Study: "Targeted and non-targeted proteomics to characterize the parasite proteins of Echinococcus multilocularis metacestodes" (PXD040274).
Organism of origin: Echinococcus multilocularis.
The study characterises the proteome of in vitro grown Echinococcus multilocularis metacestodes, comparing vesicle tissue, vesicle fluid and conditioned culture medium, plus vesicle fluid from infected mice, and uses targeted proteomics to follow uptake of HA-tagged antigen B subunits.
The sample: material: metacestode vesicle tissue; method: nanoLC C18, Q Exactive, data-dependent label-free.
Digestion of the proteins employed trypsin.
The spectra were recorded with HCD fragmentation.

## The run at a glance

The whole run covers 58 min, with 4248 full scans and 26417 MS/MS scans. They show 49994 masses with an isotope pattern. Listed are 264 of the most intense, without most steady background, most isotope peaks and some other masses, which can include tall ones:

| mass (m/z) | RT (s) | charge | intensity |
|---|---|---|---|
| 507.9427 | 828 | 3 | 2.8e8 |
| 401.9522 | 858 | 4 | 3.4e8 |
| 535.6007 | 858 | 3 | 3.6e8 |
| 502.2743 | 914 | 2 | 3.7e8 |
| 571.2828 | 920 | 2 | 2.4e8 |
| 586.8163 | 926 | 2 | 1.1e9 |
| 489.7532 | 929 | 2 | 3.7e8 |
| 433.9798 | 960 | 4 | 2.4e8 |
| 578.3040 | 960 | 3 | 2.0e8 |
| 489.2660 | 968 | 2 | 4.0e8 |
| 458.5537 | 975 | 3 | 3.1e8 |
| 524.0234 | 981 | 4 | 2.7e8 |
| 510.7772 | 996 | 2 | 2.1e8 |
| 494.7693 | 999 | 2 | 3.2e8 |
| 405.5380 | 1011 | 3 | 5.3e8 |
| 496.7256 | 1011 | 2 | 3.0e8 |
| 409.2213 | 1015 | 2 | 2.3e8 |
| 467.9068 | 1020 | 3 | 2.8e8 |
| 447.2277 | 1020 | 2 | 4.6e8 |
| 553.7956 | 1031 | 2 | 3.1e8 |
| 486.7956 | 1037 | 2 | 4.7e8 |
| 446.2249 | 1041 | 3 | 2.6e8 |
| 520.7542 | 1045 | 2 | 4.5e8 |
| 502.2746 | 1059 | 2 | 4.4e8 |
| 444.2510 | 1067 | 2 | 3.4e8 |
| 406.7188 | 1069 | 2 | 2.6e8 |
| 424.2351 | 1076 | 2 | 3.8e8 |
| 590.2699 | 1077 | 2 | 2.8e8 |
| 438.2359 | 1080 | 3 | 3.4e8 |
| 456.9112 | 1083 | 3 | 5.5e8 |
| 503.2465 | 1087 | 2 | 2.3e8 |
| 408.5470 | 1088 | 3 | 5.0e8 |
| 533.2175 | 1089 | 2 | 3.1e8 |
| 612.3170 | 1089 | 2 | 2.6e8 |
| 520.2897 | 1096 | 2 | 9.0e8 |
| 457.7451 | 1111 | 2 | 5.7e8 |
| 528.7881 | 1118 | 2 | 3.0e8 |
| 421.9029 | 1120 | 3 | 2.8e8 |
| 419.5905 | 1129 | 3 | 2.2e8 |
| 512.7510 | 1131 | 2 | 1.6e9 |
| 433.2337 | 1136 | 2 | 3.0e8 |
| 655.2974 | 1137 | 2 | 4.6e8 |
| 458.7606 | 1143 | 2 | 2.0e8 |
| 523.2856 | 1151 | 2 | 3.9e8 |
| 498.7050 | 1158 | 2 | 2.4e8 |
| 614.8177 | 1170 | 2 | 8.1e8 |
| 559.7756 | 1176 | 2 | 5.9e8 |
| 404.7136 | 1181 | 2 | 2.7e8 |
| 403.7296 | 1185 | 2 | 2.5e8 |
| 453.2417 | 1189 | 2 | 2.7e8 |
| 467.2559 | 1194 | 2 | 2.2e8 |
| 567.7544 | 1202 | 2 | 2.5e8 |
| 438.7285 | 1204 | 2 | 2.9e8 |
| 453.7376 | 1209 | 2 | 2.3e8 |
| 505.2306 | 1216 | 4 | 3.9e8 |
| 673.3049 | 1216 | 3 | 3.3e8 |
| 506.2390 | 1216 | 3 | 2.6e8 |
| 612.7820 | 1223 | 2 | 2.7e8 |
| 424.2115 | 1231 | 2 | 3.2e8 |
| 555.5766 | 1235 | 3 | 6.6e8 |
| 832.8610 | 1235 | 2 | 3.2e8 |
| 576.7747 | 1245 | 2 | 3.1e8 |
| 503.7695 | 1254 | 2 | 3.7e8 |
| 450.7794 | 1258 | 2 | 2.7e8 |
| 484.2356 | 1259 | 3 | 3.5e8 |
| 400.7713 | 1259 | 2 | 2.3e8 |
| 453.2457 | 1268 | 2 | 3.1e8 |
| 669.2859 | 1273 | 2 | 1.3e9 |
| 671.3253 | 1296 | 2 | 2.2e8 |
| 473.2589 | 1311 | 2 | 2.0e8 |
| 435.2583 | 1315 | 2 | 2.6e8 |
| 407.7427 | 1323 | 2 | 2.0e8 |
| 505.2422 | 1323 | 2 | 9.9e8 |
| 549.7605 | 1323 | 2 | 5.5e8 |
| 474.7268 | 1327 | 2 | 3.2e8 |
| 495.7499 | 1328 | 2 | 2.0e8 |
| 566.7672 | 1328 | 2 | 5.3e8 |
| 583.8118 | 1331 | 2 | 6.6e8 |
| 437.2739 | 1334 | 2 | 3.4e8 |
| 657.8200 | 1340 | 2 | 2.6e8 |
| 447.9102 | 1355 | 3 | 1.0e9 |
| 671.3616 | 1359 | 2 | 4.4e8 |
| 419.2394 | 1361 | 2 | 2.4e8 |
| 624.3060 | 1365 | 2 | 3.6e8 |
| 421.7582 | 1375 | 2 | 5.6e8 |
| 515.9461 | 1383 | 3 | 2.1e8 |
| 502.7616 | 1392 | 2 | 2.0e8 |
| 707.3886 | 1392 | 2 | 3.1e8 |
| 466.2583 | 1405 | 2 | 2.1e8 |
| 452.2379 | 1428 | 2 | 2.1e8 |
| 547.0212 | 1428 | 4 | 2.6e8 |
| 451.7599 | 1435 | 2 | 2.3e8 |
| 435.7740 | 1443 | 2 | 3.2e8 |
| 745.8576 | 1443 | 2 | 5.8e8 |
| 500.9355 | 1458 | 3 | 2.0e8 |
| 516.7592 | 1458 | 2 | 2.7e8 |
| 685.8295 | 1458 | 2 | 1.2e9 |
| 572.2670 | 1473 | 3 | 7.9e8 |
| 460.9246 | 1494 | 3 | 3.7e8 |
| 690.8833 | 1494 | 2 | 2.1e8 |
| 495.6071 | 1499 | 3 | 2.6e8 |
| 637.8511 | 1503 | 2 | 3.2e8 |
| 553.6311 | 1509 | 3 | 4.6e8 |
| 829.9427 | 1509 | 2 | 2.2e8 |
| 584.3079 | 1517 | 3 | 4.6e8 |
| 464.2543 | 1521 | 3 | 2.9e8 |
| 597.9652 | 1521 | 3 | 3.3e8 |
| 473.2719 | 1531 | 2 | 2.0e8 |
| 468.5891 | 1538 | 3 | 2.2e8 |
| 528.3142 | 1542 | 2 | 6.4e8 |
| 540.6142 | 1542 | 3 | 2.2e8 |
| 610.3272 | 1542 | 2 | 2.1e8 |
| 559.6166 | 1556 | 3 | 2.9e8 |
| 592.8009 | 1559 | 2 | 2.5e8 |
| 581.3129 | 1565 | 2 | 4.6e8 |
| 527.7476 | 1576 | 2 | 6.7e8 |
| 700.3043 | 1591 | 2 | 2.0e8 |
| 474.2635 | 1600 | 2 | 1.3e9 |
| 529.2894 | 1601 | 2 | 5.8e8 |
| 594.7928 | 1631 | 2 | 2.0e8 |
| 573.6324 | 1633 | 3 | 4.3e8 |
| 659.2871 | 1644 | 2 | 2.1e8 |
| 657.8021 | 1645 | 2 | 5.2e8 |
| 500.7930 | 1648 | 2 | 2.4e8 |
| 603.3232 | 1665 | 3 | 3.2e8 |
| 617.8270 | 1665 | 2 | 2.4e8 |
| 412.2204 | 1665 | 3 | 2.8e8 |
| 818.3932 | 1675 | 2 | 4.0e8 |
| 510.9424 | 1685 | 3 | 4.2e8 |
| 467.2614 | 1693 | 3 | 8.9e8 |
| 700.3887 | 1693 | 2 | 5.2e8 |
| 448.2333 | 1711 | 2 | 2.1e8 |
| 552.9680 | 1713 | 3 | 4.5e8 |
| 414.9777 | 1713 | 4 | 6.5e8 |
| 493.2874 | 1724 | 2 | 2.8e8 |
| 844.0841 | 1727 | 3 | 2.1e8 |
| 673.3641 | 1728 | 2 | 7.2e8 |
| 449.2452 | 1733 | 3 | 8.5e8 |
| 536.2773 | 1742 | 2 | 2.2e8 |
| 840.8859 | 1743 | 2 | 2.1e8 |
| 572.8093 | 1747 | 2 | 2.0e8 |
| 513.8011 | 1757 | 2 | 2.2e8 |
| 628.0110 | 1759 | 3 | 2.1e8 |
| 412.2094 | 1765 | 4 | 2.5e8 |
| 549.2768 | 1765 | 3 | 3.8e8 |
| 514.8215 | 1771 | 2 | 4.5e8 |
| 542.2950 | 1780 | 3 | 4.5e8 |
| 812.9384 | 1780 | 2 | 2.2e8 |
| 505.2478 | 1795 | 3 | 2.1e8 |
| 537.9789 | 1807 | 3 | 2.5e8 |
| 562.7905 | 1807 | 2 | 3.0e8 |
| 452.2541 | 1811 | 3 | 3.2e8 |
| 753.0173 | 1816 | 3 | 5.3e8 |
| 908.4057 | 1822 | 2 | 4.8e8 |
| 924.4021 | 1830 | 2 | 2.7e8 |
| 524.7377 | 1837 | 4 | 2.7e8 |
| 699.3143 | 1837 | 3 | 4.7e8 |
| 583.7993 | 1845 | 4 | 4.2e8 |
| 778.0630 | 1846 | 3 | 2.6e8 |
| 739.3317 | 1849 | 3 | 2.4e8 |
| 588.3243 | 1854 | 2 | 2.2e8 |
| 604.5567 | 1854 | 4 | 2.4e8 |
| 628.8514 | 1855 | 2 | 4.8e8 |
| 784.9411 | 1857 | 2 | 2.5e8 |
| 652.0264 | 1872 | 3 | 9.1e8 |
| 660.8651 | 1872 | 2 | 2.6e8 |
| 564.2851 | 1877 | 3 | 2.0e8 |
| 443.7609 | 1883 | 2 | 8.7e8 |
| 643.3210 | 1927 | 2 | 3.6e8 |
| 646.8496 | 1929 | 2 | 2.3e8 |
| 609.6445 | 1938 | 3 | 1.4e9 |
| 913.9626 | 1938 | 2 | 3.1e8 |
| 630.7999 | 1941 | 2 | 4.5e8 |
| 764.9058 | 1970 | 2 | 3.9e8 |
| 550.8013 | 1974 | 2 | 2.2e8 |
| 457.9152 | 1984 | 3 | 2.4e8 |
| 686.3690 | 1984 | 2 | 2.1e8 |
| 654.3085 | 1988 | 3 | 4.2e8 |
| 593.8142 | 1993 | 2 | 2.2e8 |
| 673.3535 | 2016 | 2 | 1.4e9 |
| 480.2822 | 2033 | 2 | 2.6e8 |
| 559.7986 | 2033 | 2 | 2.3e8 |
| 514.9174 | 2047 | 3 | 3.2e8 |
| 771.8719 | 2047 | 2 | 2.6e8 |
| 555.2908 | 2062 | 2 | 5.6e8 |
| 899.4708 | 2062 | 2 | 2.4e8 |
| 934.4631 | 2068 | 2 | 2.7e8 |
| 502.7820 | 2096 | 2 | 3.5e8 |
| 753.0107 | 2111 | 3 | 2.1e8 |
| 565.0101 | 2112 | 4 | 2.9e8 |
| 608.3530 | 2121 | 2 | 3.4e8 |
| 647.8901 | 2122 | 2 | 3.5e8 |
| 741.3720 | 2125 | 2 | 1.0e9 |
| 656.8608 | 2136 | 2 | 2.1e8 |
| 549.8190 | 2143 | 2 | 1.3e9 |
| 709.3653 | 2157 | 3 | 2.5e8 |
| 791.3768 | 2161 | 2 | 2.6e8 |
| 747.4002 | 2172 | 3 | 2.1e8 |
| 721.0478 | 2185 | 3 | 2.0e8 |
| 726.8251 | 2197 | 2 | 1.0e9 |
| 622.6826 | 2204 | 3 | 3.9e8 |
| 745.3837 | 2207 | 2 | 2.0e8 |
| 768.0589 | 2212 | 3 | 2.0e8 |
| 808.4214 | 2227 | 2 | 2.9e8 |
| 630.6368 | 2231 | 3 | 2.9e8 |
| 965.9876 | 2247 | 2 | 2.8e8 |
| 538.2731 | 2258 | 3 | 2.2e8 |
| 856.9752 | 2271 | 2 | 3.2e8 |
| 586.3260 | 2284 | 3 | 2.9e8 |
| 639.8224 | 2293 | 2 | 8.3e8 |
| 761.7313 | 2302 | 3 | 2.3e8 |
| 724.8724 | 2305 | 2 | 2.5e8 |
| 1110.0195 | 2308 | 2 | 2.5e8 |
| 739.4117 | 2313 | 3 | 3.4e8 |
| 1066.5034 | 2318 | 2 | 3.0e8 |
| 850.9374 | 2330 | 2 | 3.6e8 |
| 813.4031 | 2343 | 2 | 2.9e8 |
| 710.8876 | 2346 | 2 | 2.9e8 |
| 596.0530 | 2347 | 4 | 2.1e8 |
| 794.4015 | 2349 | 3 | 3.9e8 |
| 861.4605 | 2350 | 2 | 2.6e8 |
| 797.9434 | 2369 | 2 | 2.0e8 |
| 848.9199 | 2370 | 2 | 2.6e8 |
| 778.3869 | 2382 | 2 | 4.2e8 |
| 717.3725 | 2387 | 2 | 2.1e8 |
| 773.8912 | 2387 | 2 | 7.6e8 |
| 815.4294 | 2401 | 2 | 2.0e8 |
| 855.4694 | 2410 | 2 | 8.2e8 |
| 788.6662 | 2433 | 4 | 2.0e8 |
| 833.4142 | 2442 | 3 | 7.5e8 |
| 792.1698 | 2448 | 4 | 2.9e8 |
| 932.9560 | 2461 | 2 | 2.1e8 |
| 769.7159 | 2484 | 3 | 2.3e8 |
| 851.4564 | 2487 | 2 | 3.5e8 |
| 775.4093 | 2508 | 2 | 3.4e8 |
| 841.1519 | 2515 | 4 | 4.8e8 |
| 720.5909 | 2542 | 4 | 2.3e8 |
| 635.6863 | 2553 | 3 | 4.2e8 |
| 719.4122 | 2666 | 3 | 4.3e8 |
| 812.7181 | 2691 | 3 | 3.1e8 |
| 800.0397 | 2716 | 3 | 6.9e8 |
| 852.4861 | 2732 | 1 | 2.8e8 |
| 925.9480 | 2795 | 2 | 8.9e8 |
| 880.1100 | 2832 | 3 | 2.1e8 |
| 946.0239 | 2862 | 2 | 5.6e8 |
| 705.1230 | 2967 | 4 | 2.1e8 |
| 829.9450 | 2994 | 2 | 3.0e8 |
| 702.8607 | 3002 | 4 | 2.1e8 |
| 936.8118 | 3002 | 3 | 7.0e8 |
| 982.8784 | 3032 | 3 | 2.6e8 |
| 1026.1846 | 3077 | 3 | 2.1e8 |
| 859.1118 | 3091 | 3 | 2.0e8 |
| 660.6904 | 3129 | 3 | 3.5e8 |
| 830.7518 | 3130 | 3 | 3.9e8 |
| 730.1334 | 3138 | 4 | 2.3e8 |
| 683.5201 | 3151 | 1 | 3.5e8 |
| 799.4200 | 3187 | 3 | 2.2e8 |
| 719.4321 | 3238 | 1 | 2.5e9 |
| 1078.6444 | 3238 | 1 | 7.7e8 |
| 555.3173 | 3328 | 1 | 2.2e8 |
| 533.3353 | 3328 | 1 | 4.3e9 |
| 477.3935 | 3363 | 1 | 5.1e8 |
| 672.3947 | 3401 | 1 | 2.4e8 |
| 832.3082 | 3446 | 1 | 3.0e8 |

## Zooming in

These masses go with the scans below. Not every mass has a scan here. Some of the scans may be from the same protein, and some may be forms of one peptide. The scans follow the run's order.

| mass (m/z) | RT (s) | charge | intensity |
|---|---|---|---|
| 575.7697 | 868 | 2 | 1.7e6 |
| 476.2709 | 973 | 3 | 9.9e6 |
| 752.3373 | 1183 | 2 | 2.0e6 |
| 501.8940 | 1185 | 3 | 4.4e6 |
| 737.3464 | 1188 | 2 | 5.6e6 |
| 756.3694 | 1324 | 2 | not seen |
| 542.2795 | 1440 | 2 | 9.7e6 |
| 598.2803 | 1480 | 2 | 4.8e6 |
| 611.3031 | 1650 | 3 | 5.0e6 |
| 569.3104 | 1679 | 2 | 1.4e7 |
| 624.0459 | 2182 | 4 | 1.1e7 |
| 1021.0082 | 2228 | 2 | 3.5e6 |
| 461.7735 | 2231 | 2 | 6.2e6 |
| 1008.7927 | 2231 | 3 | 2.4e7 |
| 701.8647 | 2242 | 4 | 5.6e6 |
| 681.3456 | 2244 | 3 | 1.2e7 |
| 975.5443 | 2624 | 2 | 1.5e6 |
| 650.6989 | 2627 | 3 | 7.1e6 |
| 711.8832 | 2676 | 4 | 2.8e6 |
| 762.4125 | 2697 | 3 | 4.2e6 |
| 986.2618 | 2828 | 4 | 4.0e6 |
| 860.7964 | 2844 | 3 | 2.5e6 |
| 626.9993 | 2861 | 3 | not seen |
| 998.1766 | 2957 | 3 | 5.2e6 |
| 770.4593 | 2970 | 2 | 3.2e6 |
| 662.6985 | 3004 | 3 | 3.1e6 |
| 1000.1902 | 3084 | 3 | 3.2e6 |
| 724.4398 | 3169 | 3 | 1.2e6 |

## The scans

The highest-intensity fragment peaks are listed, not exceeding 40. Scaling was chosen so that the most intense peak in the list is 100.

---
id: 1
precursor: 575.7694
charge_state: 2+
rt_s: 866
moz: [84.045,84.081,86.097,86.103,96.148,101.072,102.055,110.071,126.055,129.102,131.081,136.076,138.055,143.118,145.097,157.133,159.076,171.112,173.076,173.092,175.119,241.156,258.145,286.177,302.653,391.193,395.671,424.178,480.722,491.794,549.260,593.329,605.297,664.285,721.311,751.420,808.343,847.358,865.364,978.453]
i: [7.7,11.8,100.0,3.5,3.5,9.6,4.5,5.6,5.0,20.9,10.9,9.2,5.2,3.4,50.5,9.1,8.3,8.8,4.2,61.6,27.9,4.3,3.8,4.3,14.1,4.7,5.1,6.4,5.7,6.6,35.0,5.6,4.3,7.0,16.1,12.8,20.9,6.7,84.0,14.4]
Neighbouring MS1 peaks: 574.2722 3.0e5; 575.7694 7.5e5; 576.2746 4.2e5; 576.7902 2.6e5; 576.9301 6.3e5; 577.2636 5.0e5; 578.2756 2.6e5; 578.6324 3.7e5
Fragment annotation:
* 86.097 = imm(L/I)
* 131.081 = GT-CO internal
* 143.118 = IG-CO internal
* 145.097 = a2
* 159.076 = GT internal
* 171.112 = IG internal
* 173.092 = b2
* 175.119 = y1
* 258.145 = IGS internal
* 286.177 = b3
* 391.193 = y3
* 395.671 = y8-H2O²⁺
* 424.178 = y9-H2O²⁺
* 480.722 = y10-H2O²⁺
* 549.260 = y5
* 664.285 = y6
* 721.311 = y7
* 808.343 = y8
* 847.358 = y9-H2O
* 865.364 = y9
* 978.453 = y10
Match: TAIGSGDGTTDR [very strong]
Protein: Delta-aminolevulinic acid dehydratase (EmuJ_000471300, A0A068XYG4)

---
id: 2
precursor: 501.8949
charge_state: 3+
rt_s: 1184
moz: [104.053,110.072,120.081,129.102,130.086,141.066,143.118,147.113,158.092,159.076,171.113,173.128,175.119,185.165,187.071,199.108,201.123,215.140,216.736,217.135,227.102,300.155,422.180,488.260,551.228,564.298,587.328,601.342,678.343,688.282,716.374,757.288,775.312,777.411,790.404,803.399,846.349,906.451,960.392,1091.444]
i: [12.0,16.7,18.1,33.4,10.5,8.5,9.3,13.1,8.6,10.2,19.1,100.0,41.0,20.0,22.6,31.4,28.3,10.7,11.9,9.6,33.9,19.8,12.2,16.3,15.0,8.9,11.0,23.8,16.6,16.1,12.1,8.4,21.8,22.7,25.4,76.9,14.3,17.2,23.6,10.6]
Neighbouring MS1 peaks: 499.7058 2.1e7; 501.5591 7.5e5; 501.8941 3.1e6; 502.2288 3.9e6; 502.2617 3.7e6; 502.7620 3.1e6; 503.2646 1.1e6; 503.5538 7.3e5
Fragment annotation:
* 104.053 = imm(M)
* 110.072 = imm(H)
* 143.118 = a2
* 158.092 = y1-NH3
* 171.113 = b2
* 175.119 = y1
* 300.155 = b3
* 422.180 = y3
* 551.228 = y4
* 688.282 = y5
* 775.312 = y6
* 846.349 = y7
* 960.392 = y8
* 1091.444 = y9
Match: LGELMNASHESC[Carbamidomethyl]R [very strong]
Protein: N acetylgalactosamine kinase (A0A068YA71)

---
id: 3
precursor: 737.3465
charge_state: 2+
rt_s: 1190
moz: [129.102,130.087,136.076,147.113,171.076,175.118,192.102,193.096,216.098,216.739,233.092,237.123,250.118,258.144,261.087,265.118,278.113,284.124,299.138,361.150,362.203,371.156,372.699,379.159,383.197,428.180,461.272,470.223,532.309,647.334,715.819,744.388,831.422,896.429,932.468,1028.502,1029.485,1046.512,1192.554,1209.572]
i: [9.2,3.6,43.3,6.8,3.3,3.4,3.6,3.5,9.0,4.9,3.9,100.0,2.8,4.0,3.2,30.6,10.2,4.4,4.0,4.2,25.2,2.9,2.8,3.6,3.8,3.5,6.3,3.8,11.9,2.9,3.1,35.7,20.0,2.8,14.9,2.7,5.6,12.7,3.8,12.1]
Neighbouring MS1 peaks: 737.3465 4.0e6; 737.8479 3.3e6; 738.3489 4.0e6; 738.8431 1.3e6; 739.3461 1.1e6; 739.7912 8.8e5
Fragment annotation:
* 129.102 = y1-H2O
* 130.087 = y1-NH3
* 136.076 = imm(Y)
* 147.113 = y1
* 216.098 = NT internal
* 237.123 = a2
* 250.118 = YN-CO internal
* 258.144 = y2-NH3
* 265.118 = b2
* 278.113 = YN internal
* 284.124 = PDA internal
* 361.150 = YNT-H2O internal
* 362.203 = y3
* 371.156 = SPDA internal
* 372.699 = y7²⁺
* 379.159 = YNT internal
* 428.180 = b3
* 461.272 = y4
* 470.223 = PDAVS internal
* 532.309 = y5
* 647.334 = y6
* 744.388 = y7
* 831.422 = y8
* 932.468 = y9
* 1028.502 = y10-H2O
* 1029.485 = y10-NH3
* 1046.512 = y10
* 1192.554 = y11-NH3
* 1209.572 = y11
Match: TYYNTSPDAVSQK [very strong]
Protein: N acetylgalactosamine kinase (A0A068YA71)

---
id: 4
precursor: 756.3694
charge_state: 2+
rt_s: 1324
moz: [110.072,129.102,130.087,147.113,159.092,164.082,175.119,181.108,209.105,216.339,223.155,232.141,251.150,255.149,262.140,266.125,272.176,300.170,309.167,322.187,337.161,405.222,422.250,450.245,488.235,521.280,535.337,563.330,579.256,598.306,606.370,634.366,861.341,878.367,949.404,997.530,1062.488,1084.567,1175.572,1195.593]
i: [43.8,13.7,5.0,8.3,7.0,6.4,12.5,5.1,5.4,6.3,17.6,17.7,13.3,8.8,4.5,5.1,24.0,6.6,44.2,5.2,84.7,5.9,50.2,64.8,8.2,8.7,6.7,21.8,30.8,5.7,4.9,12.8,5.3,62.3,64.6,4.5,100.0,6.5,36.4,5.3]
Fragment annotation:
* 110.072 = imm(H)
* 175.119 = y1
* 181.108 = AH-CO internal
* 209.105 = AH internal
* 223.155 = HI-CO internal
* 232.141 = y2
* 251.150 = HI internal
* 266.125 = GAH internal
* 309.167 = a4
* 322.187 = AHI internal
* 337.161 = b4
* 422.250 = a5
* 450.245 = b5
* 535.337 = a6
* 563.330 = b6
* 579.256 = y5
* 606.370 = a7
* 634.366 = b7
* 861.341 = y8-NH3
* 878.367 = y8
* 949.404 = y9
* 1062.488 = y10
* 1175.572 = y11
Match: AGAHIIAPSDMSEGR [very strong]
Protein: Delta-aminolevulinic acid dehydratase (EmuJ_000471300, A0A068XYG4)

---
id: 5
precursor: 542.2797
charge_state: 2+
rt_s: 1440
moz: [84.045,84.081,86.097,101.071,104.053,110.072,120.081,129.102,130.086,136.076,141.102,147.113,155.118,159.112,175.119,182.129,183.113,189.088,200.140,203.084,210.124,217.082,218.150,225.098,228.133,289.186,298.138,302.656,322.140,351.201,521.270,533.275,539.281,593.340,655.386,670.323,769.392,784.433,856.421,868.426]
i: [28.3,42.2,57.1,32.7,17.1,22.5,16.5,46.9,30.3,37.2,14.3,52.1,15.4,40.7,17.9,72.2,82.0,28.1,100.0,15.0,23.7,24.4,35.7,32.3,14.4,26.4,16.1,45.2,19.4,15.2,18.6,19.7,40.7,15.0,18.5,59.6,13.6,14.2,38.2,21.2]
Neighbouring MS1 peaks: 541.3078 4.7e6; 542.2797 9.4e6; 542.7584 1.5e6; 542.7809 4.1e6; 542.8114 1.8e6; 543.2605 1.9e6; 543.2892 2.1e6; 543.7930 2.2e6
Fragment annotation:
* 84.045 = imm(Q-NH3)
* 84.081 = imm(K-NH3)
* 101.071 = a1
* 104.053 = imm(M)
* 129.102 = y1-H2O
* 130.086 = y1-NH3
* 136.076 = imm(Y)
* 147.113 = y1
* 200.140 = a2
* 210.124 = b2-H2O
* 218.150 = y2
* 228.133 = b2
* 289.186 = y3
* 298.138 = b3-NH3
* 322.140 = SYA internal
* 521.270 = y5-H2O
* 533.275 = prec-H2O²⁺
* 539.281 = y5
* 670.323 = y6
* 769.392 = y7
* 856.421 = y8
Match: QVSVMSYAAK [very strong]
Protein: Delta-aminolevulinic acid dehydratase (EmuJ_000471300, A0A068XYG4)

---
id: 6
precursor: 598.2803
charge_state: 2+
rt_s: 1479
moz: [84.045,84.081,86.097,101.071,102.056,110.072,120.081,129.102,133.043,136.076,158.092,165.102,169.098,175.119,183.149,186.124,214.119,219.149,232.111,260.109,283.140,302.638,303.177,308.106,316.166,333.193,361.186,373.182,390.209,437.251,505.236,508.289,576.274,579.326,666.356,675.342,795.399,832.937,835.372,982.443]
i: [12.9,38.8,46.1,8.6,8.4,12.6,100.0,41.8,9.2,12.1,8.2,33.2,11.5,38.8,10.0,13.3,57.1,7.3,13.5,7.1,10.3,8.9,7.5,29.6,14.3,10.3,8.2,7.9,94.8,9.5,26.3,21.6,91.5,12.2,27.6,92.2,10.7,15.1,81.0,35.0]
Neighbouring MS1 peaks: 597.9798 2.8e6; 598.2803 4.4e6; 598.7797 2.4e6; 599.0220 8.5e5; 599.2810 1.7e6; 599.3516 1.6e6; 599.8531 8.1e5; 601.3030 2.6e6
Fragment annotation:
* 120.081 = imm(F)
* 133.043 = imm(C(cam))
* 158.092 = y1-NH3
* 175.119 = y1
* 186.124 = a3
* 214.119 = b3
* 303.177 = y3
* 308.106 = FC[Carbamidomethyl] internal
* 333.193 = a4
* 361.186 = b4
* 373.182 = y4-NH3
* 390.209 = y4
* 505.236 = y5
* 576.274 = y6
* 675.342 = y7
* 835.372 = y8
* 982.443 = y9
Match: GGVFC[Carbamidomethyl]VADSGAR [very strong]
Protein: N acetylgalactosamine kinase (A0A068YA71)
Probable co-eluting peptide: IKNTPLGSDAESAAYVR, 3+, precursor 597.98. Ions: y3 437.251, y4 508.289, y5 579.326, y6 666.356, y7 795.399

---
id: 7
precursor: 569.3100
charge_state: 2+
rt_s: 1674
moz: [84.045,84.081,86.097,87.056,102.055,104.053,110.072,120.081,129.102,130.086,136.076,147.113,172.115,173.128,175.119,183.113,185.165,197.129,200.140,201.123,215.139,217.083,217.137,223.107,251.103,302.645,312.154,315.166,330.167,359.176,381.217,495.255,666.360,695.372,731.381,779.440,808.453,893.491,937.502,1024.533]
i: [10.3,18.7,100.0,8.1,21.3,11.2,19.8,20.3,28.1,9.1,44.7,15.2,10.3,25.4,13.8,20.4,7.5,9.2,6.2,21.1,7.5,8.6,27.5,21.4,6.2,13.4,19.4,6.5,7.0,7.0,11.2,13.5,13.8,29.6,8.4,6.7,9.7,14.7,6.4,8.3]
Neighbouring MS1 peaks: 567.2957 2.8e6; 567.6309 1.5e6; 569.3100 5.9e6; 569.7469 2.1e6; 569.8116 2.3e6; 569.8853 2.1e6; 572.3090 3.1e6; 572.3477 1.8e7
Fragment annotation:
* 84.045 = imm(E-H2O)
* 84.081 = imm(K-NH3)
* 86.097 = imm(L/I)
* 87.056 = imm(N)
* 102.055 = imm(E)
* 129.102 = y1-H2O
* 130.086 = y1-NH3
* 136.076 = imm(Y)
* 147.113 = y1
* 173.128 = a2
* 183.113 = b2-H2O
* 200.140 = y2-H2O
* 201.123 = b2
* 217.083 = SE internal
* 312.154 = b3-H2O
* 315.166 = SLN internal
* 330.167 = b3
* 381.217 = y3
* 495.255 = y4
* 695.372 = y6
* 808.453 = y7
* 937.502 = y8
* 1024.533 = y9
Match: LSEISLNYAK [very strong]
Protein: Delta-aminolevulinic acid dehydratase (EmuJ_000471300, A0A068XYG4)

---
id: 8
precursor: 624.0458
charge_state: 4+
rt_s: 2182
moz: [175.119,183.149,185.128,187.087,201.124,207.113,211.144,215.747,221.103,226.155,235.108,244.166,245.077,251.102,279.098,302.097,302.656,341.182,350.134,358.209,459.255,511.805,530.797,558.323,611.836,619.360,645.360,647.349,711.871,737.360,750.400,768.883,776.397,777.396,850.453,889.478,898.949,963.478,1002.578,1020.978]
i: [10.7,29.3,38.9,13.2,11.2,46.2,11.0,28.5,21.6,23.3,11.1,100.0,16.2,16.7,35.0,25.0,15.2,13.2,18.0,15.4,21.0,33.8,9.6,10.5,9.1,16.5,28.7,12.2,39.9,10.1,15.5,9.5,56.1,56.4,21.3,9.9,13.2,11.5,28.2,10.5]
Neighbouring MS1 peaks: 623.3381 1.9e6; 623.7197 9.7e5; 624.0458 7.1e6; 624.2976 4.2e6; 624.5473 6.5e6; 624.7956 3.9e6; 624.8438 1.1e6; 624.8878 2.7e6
Fragment annotation: no assignments
Match: none found

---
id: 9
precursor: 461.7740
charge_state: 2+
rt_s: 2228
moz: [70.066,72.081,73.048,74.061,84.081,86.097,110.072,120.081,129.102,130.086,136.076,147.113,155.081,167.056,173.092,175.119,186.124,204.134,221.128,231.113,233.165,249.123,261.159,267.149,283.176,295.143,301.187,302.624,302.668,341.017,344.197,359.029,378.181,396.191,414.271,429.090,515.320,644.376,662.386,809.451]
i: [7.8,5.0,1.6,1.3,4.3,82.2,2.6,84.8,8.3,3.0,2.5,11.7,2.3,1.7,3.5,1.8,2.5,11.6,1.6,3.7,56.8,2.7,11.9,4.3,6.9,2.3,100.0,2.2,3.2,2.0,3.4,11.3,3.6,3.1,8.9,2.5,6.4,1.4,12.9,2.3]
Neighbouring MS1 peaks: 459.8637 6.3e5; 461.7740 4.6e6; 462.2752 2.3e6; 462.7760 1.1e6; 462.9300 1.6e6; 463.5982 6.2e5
Fragment annotation:
* 70.066 = imm(P)
* 74.061 = imm(T)
* 84.081 = imm(K-NH3)
* 86.097 = imm(L/I)
* 120.081 = imm(F)
* 129.102 = y1-H2O
* 130.086 = y1-NH3
* 147.113 = y1
* 155.081 = PG internal
* 186.124 = y2-H2O
* 204.134 = y2
* 221.128 = FT-CO internal
* 231.113 = FT-H2O internal
* 233.165 = a2
* 249.123 = FT internal
* 261.159 = b2
* 267.149 = FF-CO internal
* 283.176 = y3-H2O
* 295.143 = FF internal
* 301.187 = y3
* 378.181 = FFT-H2O internal
* 396.191 = FFT internal
* 414.271 = y4
* 515.320 = y5
* 644.376 = y6-H2O
* 662.386 = y6
* 809.451 = y7
Match: LFFTLPGK [very strong]
Protein: N acetylgalactosamine kinase (A0A068YA71)

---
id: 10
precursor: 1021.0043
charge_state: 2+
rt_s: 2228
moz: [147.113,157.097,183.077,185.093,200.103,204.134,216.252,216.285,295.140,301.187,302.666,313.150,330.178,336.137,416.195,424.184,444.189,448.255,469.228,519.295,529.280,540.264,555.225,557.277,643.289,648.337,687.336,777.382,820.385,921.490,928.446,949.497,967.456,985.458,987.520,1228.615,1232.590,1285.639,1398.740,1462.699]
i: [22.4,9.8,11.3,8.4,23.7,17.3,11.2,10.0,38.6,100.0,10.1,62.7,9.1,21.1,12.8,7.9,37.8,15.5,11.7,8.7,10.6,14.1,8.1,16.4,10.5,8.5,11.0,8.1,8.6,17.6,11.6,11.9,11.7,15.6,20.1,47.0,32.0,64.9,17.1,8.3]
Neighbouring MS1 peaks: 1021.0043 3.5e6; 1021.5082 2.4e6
Fragment annotation:
* 147.113 = y1
* 157.097 = PS-CO internal
* 183.077 = b2-NH3
* 185.093 = PS internal
* 200.103 = b2
* 204.134 = y2
* 295.140 = QPS-H2O internal
* 301.187 = y3
* 313.150 = QPS internal
* 444.189 = PSQM internal
* 448.255 = y4
* 469.228 = PIEE internal
* 519.295 = y5
* 540.264 = PIEEA internal
* 557.277 = y11-H2O²⁺
* 643.289 = b6
* 648.337 = y6
* 687.336 = PIEEAF internal
* 777.382 = y7
* 967.456 = b10
* 987.520 = y9
* 1228.615 = y12
* 1285.639 = y13
* 1398.740 = y14
Match: AQPSQMLGPGSPIEEAFPGK [very strong]
Protein: N acetylgalactosamine kinase (A0A068YA71)

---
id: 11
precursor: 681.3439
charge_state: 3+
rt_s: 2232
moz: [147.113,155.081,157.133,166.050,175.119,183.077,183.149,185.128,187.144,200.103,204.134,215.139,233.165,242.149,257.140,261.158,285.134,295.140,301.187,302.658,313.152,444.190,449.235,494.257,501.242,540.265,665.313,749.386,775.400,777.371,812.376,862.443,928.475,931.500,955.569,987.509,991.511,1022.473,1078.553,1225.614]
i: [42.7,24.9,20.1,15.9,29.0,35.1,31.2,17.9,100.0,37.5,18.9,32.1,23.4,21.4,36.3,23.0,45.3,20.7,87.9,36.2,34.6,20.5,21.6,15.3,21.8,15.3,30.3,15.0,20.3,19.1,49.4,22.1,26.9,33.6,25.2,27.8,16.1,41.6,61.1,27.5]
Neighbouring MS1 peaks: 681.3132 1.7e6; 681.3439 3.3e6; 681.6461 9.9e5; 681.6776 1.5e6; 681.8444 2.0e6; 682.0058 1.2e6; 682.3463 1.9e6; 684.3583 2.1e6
Fragment annotation:
* 147.113 = y1
* 183.077 = b2-NH3
* 200.103 = b2
* 204.134 = y2
* 295.140 = QPS-H2O internal
* 301.187 = y3
* 313.152 = QPS internal
* 444.190 = PSQM internal
* 494.257 = y9²⁺
* 540.265 = PIEEA internal
* 777.371 = y7
* 987.509 = y9
Match: AQPSQMLGPGSPIEEAFPGK as its M+1 isotope [strong]
Protein: N acetylgalactosamine kinase (A0A068YA71)

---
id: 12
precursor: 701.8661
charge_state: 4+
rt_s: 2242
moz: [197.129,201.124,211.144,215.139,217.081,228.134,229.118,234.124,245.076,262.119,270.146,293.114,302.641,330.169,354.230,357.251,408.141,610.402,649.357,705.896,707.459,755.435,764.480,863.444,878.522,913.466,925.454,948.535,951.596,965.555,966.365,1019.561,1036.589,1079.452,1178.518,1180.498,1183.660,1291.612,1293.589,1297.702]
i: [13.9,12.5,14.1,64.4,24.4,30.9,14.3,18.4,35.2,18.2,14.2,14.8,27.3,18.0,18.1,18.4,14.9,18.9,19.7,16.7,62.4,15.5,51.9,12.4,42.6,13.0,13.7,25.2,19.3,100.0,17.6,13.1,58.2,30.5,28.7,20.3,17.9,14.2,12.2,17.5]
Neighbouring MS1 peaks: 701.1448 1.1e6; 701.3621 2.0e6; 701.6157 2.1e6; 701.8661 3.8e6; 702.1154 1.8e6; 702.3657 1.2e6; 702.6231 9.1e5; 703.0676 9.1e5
Fragment annotation:
* 197.129 = b2-H2O
* 201.124 = LD-CO internal
* 211.144 = PL internal
* 215.139 = b2
* 217.081 = DE-CO internal
* 228.134 = LN internal
* 229.118 = LD internal
* 234.124 = NF-CO internal
* 245.076 = DE internal
* 262.119 = NF internal
* 293.114 = EY internal
* 330.169 = b3
* 354.230 = y6²⁺
* 357.251 = y3
* 408.141 = DEY internal
* 610.402 = y5
* 649.357 = y12²⁺
* 705.896 = y13²⁺
* 707.459 = y6
* 755.435 = y14²⁺
* 764.480 = y7
* 863.444 = y23³⁺
* 878.522 = y8
* 948.535 = y9-NH3
* 965.555 = y9
* 1019.561 = y10-NH3
* 1036.589 = y10
* 1180.498 = b10
* 1183.660 = y11
* 1293.589 = b11
* 1297.702 = y12
Match: TLDEYEGDKEIVLNFASNGPPRPLK as its M+2 isotope [very strong]
Protein: N acetylgalactosamine kinase (A0A068YA71)

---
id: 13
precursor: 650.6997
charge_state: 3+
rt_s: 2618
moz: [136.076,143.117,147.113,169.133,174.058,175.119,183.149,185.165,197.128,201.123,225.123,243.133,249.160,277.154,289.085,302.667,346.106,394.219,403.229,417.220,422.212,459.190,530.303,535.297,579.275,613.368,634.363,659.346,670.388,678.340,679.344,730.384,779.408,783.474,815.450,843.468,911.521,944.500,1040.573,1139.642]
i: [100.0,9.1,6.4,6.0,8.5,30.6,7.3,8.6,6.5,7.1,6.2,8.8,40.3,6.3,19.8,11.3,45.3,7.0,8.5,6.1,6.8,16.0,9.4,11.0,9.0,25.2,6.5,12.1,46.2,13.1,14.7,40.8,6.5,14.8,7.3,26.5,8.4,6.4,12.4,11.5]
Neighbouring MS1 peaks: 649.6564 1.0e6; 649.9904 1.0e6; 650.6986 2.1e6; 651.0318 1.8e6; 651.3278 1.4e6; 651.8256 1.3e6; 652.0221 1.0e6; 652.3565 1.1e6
Fragment annotation:
* 136.076 = imm(Y)
* 175.119 = y1
* 249.160 = a2
* 277.154 = b2
* 403.229 = y3
* 422.212 = GLNH internal
* 613.368 = y5
* 670.388 = y6
* 783.474 = y7
* 815.450 = b15-NH3²⁺
* 1040.573 = y9
* 1139.642 = y10
Match: YLGLNHLVEQLGPLVER [very strong]
Protein: Delta-aminolevulinic acid dehydratase (EmuJ_000471300, A0A068XYG4)

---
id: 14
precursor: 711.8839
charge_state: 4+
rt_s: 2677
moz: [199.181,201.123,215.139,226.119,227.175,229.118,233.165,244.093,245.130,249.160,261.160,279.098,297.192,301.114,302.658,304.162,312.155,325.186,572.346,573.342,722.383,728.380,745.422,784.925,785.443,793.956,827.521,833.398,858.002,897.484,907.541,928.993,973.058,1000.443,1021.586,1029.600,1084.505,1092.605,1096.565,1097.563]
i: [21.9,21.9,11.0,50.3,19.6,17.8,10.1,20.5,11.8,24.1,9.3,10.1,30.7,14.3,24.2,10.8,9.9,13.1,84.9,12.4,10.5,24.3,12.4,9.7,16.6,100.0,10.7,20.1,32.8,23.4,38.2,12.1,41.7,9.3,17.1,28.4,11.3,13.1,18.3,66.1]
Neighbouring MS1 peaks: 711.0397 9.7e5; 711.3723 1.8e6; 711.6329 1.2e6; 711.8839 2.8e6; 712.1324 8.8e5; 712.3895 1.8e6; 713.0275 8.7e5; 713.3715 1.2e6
Fragment annotation:
* 199.181 = II-CO internal
* 201.123 = DI-CO internal
* 215.139 = IT internal
* 227.175 = II internal
* 229.118 = DI internal
* 244.093 = NE internal
* 245.130 = IM internal
* 301.114 = b3
* 745.422 = y13²⁺
* 785.443 = y14-NH3²⁺
* 793.956 = y14²⁺
* 827.521 = y7
* 858.002 = y15²⁺
* 907.541 = y16²⁺
* 973.058 = y17²⁺
* 1029.600 = y18²⁺
Match: DANEGADIIMVKPGITYLDVIANVRR as its M+1 isotope [strong]
Protein: Delta-aminolevulinic acid dehydratase (EmuJ_000471300, A0A068XYG4)

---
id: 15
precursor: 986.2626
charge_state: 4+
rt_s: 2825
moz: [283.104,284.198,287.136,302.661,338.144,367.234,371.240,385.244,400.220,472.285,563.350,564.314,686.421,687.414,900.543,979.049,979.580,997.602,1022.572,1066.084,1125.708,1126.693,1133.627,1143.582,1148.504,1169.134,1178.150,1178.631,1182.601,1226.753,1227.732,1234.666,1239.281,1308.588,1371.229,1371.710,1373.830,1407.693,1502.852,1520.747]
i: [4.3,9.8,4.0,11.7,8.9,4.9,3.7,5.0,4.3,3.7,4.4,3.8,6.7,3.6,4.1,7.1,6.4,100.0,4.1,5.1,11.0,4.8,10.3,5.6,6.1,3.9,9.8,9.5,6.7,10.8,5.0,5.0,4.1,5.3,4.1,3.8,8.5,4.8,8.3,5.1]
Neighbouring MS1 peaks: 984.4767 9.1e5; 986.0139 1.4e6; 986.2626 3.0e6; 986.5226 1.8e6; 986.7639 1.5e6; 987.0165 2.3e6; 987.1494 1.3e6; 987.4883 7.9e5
Fragment annotation:
* 284.198 = b3
* 287.136 = GTQ internal
* 367.234 = b4-H2O
* 371.240 = y3
* 385.244 = b4
* 400.220 = IGTQ internal
* 472.285 = y4
* 563.350 = y10²⁺
* 686.421 = y6
* 687.414 = y12²⁺
* 900.543 = y8
* 979.049 = y17²⁺
* 979.580 = y9-H2O
* 997.602 = y9
* 1022.572 = y18²⁺
* 1066.084 = y19²⁺
* 1125.708 = y10
* 1143.582 = y32³⁺
* 1169.134 = y21-H2O²⁺
* 1178.150 = y21²⁺
* 1226.753 = y11
* 1234.666 = y22²⁺
* 1371.229 = y24²⁺
* 1373.830 = y12
* 1502.852 = y13
Match: LIGTQGGGMDQAAC[Carbamidomethyl]LLSHSSPIMIEFTKPTLTITPVR as its M+1 isotope [strong]
Protein: N acetylgalactosamine kinase (A0A068YA71)

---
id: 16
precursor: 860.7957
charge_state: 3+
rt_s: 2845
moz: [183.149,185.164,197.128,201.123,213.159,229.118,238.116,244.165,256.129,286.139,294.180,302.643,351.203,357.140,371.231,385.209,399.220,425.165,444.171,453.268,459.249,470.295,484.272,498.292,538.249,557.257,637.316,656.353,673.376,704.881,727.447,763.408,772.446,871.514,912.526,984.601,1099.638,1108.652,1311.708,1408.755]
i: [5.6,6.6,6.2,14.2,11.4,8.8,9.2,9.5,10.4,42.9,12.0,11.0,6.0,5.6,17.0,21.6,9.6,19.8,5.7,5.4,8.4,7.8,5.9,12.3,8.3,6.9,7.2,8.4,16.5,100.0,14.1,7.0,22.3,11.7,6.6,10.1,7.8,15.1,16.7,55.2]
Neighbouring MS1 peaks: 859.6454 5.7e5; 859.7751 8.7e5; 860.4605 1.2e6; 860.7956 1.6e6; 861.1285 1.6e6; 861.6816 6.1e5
Fragment annotation:
* 185.164 = IV-CO internal
* 201.123 = SI internal
* 213.159 = IV internal
* 229.118 = DI internal
* 286.139 = b3
* 371.231 = a4
* 385.209 = GDIV internal
* 399.220 = b4
* 425.165 = PPDD internal
* 459.249 = y3
* 470.295 = a5
* 498.292 = b5
* 538.249 = PPDDL internal
* 637.316 = PPDDLV internal
* 656.353 = y11²⁺
* 673.376 = y5
* 704.881 = y12²⁺
* 772.446 = y6
* 871.514 = y7
* 984.601 = y8
* 1099.638 = y9
* 1311.708 = y11
* 1408.755 = y12
Match: LGDIVVSDATSIPPDDLVVTIFHR as its M+1 isotope [strong]
Protein: Isoleucine--tRNA ligase, cytoplasmic (EmuJ_000296500, A0A068Y063)

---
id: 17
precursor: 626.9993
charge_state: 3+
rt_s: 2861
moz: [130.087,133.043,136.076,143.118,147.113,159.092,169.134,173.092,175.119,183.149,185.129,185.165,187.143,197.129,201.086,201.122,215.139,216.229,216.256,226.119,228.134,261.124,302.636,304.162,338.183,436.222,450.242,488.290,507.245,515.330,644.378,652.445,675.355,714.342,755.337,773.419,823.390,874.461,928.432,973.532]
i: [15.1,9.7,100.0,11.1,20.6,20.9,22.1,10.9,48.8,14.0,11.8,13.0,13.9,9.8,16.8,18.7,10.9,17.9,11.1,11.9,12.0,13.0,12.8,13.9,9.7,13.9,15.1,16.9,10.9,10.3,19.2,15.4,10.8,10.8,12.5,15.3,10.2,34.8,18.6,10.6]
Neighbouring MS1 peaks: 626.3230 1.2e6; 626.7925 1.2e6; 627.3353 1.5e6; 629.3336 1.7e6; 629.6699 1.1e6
Fragment annotation:
* 136.076 = imm(Y)
* 173.092 = a2
* 175.119 = y1
* 201.086 = b2
* 515.330 = y4
* 644.378 = y5
* 773.419 = y6
* 874.461 = y7
* 973.532 = y8
Match: EAVTALASYVTEELNIR [strong]
Protein: Isoleucine--tRNA ligase, cytoplasmic (EmuJ_000296500, A0A068Y063)

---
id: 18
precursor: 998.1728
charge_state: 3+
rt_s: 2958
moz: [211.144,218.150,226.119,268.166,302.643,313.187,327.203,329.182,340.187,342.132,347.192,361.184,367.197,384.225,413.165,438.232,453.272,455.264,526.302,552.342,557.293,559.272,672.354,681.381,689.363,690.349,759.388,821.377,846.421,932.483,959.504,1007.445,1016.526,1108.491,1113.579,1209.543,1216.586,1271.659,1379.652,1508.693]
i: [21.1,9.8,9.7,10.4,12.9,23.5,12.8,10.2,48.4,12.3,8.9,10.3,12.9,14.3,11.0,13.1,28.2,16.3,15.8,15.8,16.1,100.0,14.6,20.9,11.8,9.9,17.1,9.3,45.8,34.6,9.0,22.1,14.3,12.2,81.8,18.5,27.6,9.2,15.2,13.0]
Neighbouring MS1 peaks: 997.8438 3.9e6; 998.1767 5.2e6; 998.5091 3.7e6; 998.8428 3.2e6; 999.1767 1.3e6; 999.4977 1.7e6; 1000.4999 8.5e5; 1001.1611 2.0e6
Fragment annotation:
* 361.184 = y3
* 690.349 = y6
* 821.377 = y7
* 1007.445 = y9
* 1108.491 = y10
* 1209.543 = y11
Match: LLAAAVAALPQ[Deamidated]SSLEAYLTTGEMTVEGER [weak] or LLAAAVAALPQSSLEAYLTTGEMTVEGER as its M+1 isotope [very weak]
Either deamidation, or the instrument picked a heavier isotope.
Protein: Isoleucine--tRNA ligase, cytoplasmic (EmuJ_000296500, A0A068Y063), if the peptide is right

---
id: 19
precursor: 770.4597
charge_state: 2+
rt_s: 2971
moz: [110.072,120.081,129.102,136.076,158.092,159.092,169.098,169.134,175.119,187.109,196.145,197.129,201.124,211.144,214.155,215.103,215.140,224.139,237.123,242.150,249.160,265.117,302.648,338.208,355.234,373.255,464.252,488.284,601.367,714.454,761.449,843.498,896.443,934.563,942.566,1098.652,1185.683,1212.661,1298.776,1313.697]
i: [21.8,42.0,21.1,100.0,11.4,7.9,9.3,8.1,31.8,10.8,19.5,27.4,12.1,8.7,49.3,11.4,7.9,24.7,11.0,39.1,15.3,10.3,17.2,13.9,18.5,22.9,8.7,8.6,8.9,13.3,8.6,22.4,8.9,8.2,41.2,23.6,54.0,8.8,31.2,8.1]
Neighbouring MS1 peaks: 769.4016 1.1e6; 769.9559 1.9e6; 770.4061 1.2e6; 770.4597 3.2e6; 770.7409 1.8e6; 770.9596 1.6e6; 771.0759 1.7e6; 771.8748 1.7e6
Fragment annotation:
* 158.092 = y1-NH3
* 175.119 = y1
* 187.109 = DV-CO internal
* 201.124 = IS internal
* 214.155 = a2
* 215.103 = DV internal
* 224.139 = b2-H2O
* 242.150 = b2
* 338.208 = b3-NH3
* 355.234 = b3
* 373.255 = y3
* 488.284 = y4
* 601.367 = y5
* 714.454 = y6
* 761.449 = prec-H2O²⁺
* 843.498 = y7
* 942.566 = y8
* 1098.652 = y10
* 1185.683 = y11
* 1298.776 = y12
Match: QLISGVVELLDVVR [very strong]
Protein: Isoleucine--tRNA ligase, cytoplasmic (EmuJ_000296500, A0A068Y063)

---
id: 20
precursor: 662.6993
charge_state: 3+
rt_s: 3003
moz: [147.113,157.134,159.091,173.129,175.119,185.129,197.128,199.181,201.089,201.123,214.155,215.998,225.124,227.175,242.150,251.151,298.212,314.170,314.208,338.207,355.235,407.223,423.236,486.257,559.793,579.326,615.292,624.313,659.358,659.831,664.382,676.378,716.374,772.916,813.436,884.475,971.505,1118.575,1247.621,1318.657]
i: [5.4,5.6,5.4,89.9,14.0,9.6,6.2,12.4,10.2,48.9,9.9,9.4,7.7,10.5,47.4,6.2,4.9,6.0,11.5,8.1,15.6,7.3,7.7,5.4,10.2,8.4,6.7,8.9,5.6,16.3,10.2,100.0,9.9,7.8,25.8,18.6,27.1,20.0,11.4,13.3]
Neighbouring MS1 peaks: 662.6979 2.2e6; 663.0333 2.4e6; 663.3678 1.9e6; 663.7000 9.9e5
Fragment annotation:
* 157.134 = LA-CO internal
* 173.129 = a2
* 175.119 = y1
* 185.129 = LA internal
* 199.181 = IL-CO internal
* 201.089 = AE internal
* 201.123 = b2
* 214.155 = LQ-CO internal
* 227.175 = IL internal
* 242.150 = LQ internal
* 298.212 = LLA internal
* 314.170 = LAE internal
* 314.208 = b3
* 355.235 = ILQ internal
* 407.223 = y7²⁺
* 423.236 = y3
* 486.257 = y9²⁺
* 559.793 = y10²⁺
* 579.326 = y5
* 624.313 = y11²⁺
* 659.358 = y6-NH3
* 659.831 = y12²⁺
* 676.378 = y6
* 716.374 = y13²⁺
* 772.916 = y14²⁺
* 813.436 = y7
* 884.475 = y8
* 971.505 = y9
* 1118.575 = y10
* 1247.621 = y11
* 1318.657 = y12
Match: SILQLLAEFSAHPGVTFR [very strong]
Protein: Apoptosis inhibitor 5 (EmuJ_000788700, A0A068Y6Z1)

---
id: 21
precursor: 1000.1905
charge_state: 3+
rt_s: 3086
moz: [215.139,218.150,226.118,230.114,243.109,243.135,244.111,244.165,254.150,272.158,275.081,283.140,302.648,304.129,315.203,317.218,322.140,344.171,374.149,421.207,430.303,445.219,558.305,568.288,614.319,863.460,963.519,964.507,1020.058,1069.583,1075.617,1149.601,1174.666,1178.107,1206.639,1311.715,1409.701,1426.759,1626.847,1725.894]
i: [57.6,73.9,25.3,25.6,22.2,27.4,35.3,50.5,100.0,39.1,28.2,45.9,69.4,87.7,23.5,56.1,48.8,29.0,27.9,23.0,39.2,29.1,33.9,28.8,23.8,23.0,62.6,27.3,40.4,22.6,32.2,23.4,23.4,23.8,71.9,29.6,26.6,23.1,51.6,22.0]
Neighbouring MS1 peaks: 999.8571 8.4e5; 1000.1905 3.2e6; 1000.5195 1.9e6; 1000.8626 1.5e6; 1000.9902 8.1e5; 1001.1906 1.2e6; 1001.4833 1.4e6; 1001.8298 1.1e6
Fragment annotation:
* 215.139 = b2
* 218.150 = y2
* 230.114 = TGA internal
* 243.135 = LE internal
* 244.165 = a3
* 254.150 = b3-H2O
* 272.158 = b3
* 275.081 = GGC[Carbamidomethyl] internal
* 317.218 = y3
* 374.149 = GGC[Carbamidomethyl]V internal
* 430.303 = y4
* 568.288 = b6-H2O
* 863.460 = y15²⁺
* 963.519 = y17²⁺
* 1020.058 = y18²⁺
* 1069.583 = y19²⁺
* 1075.617 = y9
* 1149.601 = y20²⁺
* 1174.666 = y10
* 1178.107 = y21²⁺
* 1206.639 = y22²⁺
* 1426.759 = y12
* 1626.847 = y14
* 1725.894 = y15
Match: LTGAGWGGC[Carbamidomethyl]VISLVAEDHVQQFLEIVAK as its M+1 isotope [very strong]
Protein: N acetylgalactosamine kinase (A0A068YA71)

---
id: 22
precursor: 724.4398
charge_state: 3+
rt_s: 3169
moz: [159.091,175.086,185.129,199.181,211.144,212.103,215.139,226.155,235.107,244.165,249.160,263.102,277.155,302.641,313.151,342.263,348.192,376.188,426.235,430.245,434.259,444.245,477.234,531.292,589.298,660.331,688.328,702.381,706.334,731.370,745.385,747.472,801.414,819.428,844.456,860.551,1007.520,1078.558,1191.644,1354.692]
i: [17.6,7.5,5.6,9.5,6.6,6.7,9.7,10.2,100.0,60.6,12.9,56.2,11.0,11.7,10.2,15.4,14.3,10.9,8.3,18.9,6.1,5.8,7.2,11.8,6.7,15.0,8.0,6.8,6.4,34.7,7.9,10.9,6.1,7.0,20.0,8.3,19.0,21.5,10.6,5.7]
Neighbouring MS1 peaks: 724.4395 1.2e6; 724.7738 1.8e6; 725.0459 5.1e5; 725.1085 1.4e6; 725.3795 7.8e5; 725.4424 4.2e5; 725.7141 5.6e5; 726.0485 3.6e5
Fragment annotation:
* 199.181 = a2
* 434.259 = y4
* 747.472 = y7
* 860.551 = y8
Match: LLPIVSGSGFVQLISLISSLK [weak]
Protein: Apoptosis inhibitor 5 (EmuJ_000788700, A0A068Y6Z1), if the peptide is right
Probable co-eluting peptide: DFITGTALYLAYLAETWPK, 3+, precursor 725.05. Ions: y2 244.165, b2 263.102, b3 376.188, y3 430.245, b4 477.234, y4 531.292, y5 660.331, y6 731.370, b8 819.428, y7 844.456, y8 1007.520, y9 1078.558, y10 1191.644

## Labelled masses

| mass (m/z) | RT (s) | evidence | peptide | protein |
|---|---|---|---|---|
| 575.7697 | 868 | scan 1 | TAIGSGDGTTDR | Delta-aminolevulinic acid dehydratase (A0A068XYG4) |
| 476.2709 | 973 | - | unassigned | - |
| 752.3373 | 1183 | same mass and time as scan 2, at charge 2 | LGELMNASHESC[Carbamidomethyl]R | N acetylgalactosamine kinase (A0A068YA71) |
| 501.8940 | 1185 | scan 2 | LGELMNASHESC[Carbamidomethyl]R | N acetylgalactosamine kinase (A0A068YA71) |
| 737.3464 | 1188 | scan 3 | TYYNTSPDAVSQK | N acetylgalactosamine kinase (A0A068YA71) |
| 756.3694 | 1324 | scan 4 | AGAHIIAPSDMSEGR | Delta-aminolevulinic acid dehydratase (A0A068XYG4) |
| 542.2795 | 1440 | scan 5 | QVSVMSYAAK | Delta-aminolevulinic acid dehydratase (A0A068XYG4) |
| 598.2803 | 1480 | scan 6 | GGVFC[Carbamidomethyl]VADSGAR | N acetylgalactosamine kinase (A0A068YA71) |
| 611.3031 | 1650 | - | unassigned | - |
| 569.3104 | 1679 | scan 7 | LSEISLNYAK | Delta-aminolevulinic acid dehydratase (A0A068XYG4) |
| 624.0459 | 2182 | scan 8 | unassigned | - |
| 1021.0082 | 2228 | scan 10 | AQPSQMLGPGSPIEEAFPGK | N acetylgalactosamine kinase (A0A068YA71) |
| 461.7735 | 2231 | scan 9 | LFFTLPGK | N acetylgalactosamine kinase (A0A068YA71) |
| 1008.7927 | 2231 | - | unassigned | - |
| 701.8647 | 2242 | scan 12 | TLDEYEGDKEIVLNFASNGPPRPLK as its M+2 isotope | N acetylgalactosamine kinase (A0A068YA71) |
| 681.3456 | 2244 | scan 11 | AQPSQMLGPGSPIEEAFPGK as its M+1 isotope | N acetylgalactosamine kinase (A0A068YA71) |
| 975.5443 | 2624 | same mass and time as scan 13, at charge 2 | YLGLNHLVEQLGPLVER | Delta-aminolevulinic acid dehydratase (A0A068XYG4) |
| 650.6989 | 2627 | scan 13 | YLGLNHLVEQLGPLVER | Delta-aminolevulinic acid dehydratase (A0A068XYG4) |
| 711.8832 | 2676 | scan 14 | DANEGADIIMVKPGITYLDVIANVRR as its M+1 isotope | Delta-aminolevulinic acid dehydratase (A0A068XYG4) |
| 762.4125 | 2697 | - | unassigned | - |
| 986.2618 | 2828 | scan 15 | LIGTQGGGMDQAAC[Carbamidomethyl]LLSHSSPIMIEFTKPTLTITPVR as its M+1 isotope | N acetylgalactosamine kinase (A0A068YA71) |
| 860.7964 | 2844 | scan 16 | LGDIVVSDATSIPPDDLVVTIFHR as its M+1 isotope | Isoleucine--tRNA ligase, cytoplasmic (A0A068Y063) |
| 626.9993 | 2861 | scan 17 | EAVTALASYVTEELNIR | Isoleucine--tRNA ligase, cytoplasmic (A0A068Y063) |
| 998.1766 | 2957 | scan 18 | LLAAAVAALPQ[Deamidated]SSLEAYLTTGEMTVEGER (only a guess) | Isoleucine--tRNA ligase, cytoplasmic (A0A068Y063), if the peptide is right |
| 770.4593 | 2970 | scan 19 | QLISGVVELLDVVR | Isoleucine--tRNA ligase, cytoplasmic (A0A068Y063) |
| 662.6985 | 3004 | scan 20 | SILQLLAEFSAHPGVTFR | Apoptosis inhibitor 5 (A0A068Y6Z1) |
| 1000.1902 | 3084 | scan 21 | LTGAGWGGC[Carbamidomethyl]VISLVAEDHVQQFLEIVAK as its M+1 isotope | N acetylgalactosamine kinase (A0A068YA71) |
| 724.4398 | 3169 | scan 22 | LLPIVSGSGFVQLISLISSLK (uncertain) | Apoptosis inhibitor 5 (A0A068Y6Z1), if the peptide is right |

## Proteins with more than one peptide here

- Scans 1, 4, 5, 7, 13 and 14: 6 peptides of Delta-aminolevulinic acid dehydratase (EmuJ_000471300, A0A068XYG4). These scans cover residues 86-102, 181-205, 221-230, 241-252 and 272-297 of its 364 residues.
- Scans 2, 3, 6, 9, 10, 11, 12, 15 and 21: 8 peptides of N acetylgalactosamine kinase (A0A068YA71). These scans cover residues 87-111, 195-231, 235-246, 296-315, 362-374 and 401-449 of its 458 residues.
- Scans 16, 17 and 19: 3 peptides of Isoleucine--tRNA ligase, cytoplasmic (EmuJ_000296500, A0A068Y063). These scans cover residues 896-912, 1123-1146 and 1198-1211 of its 1250 residues. Scan 18 may belong here too.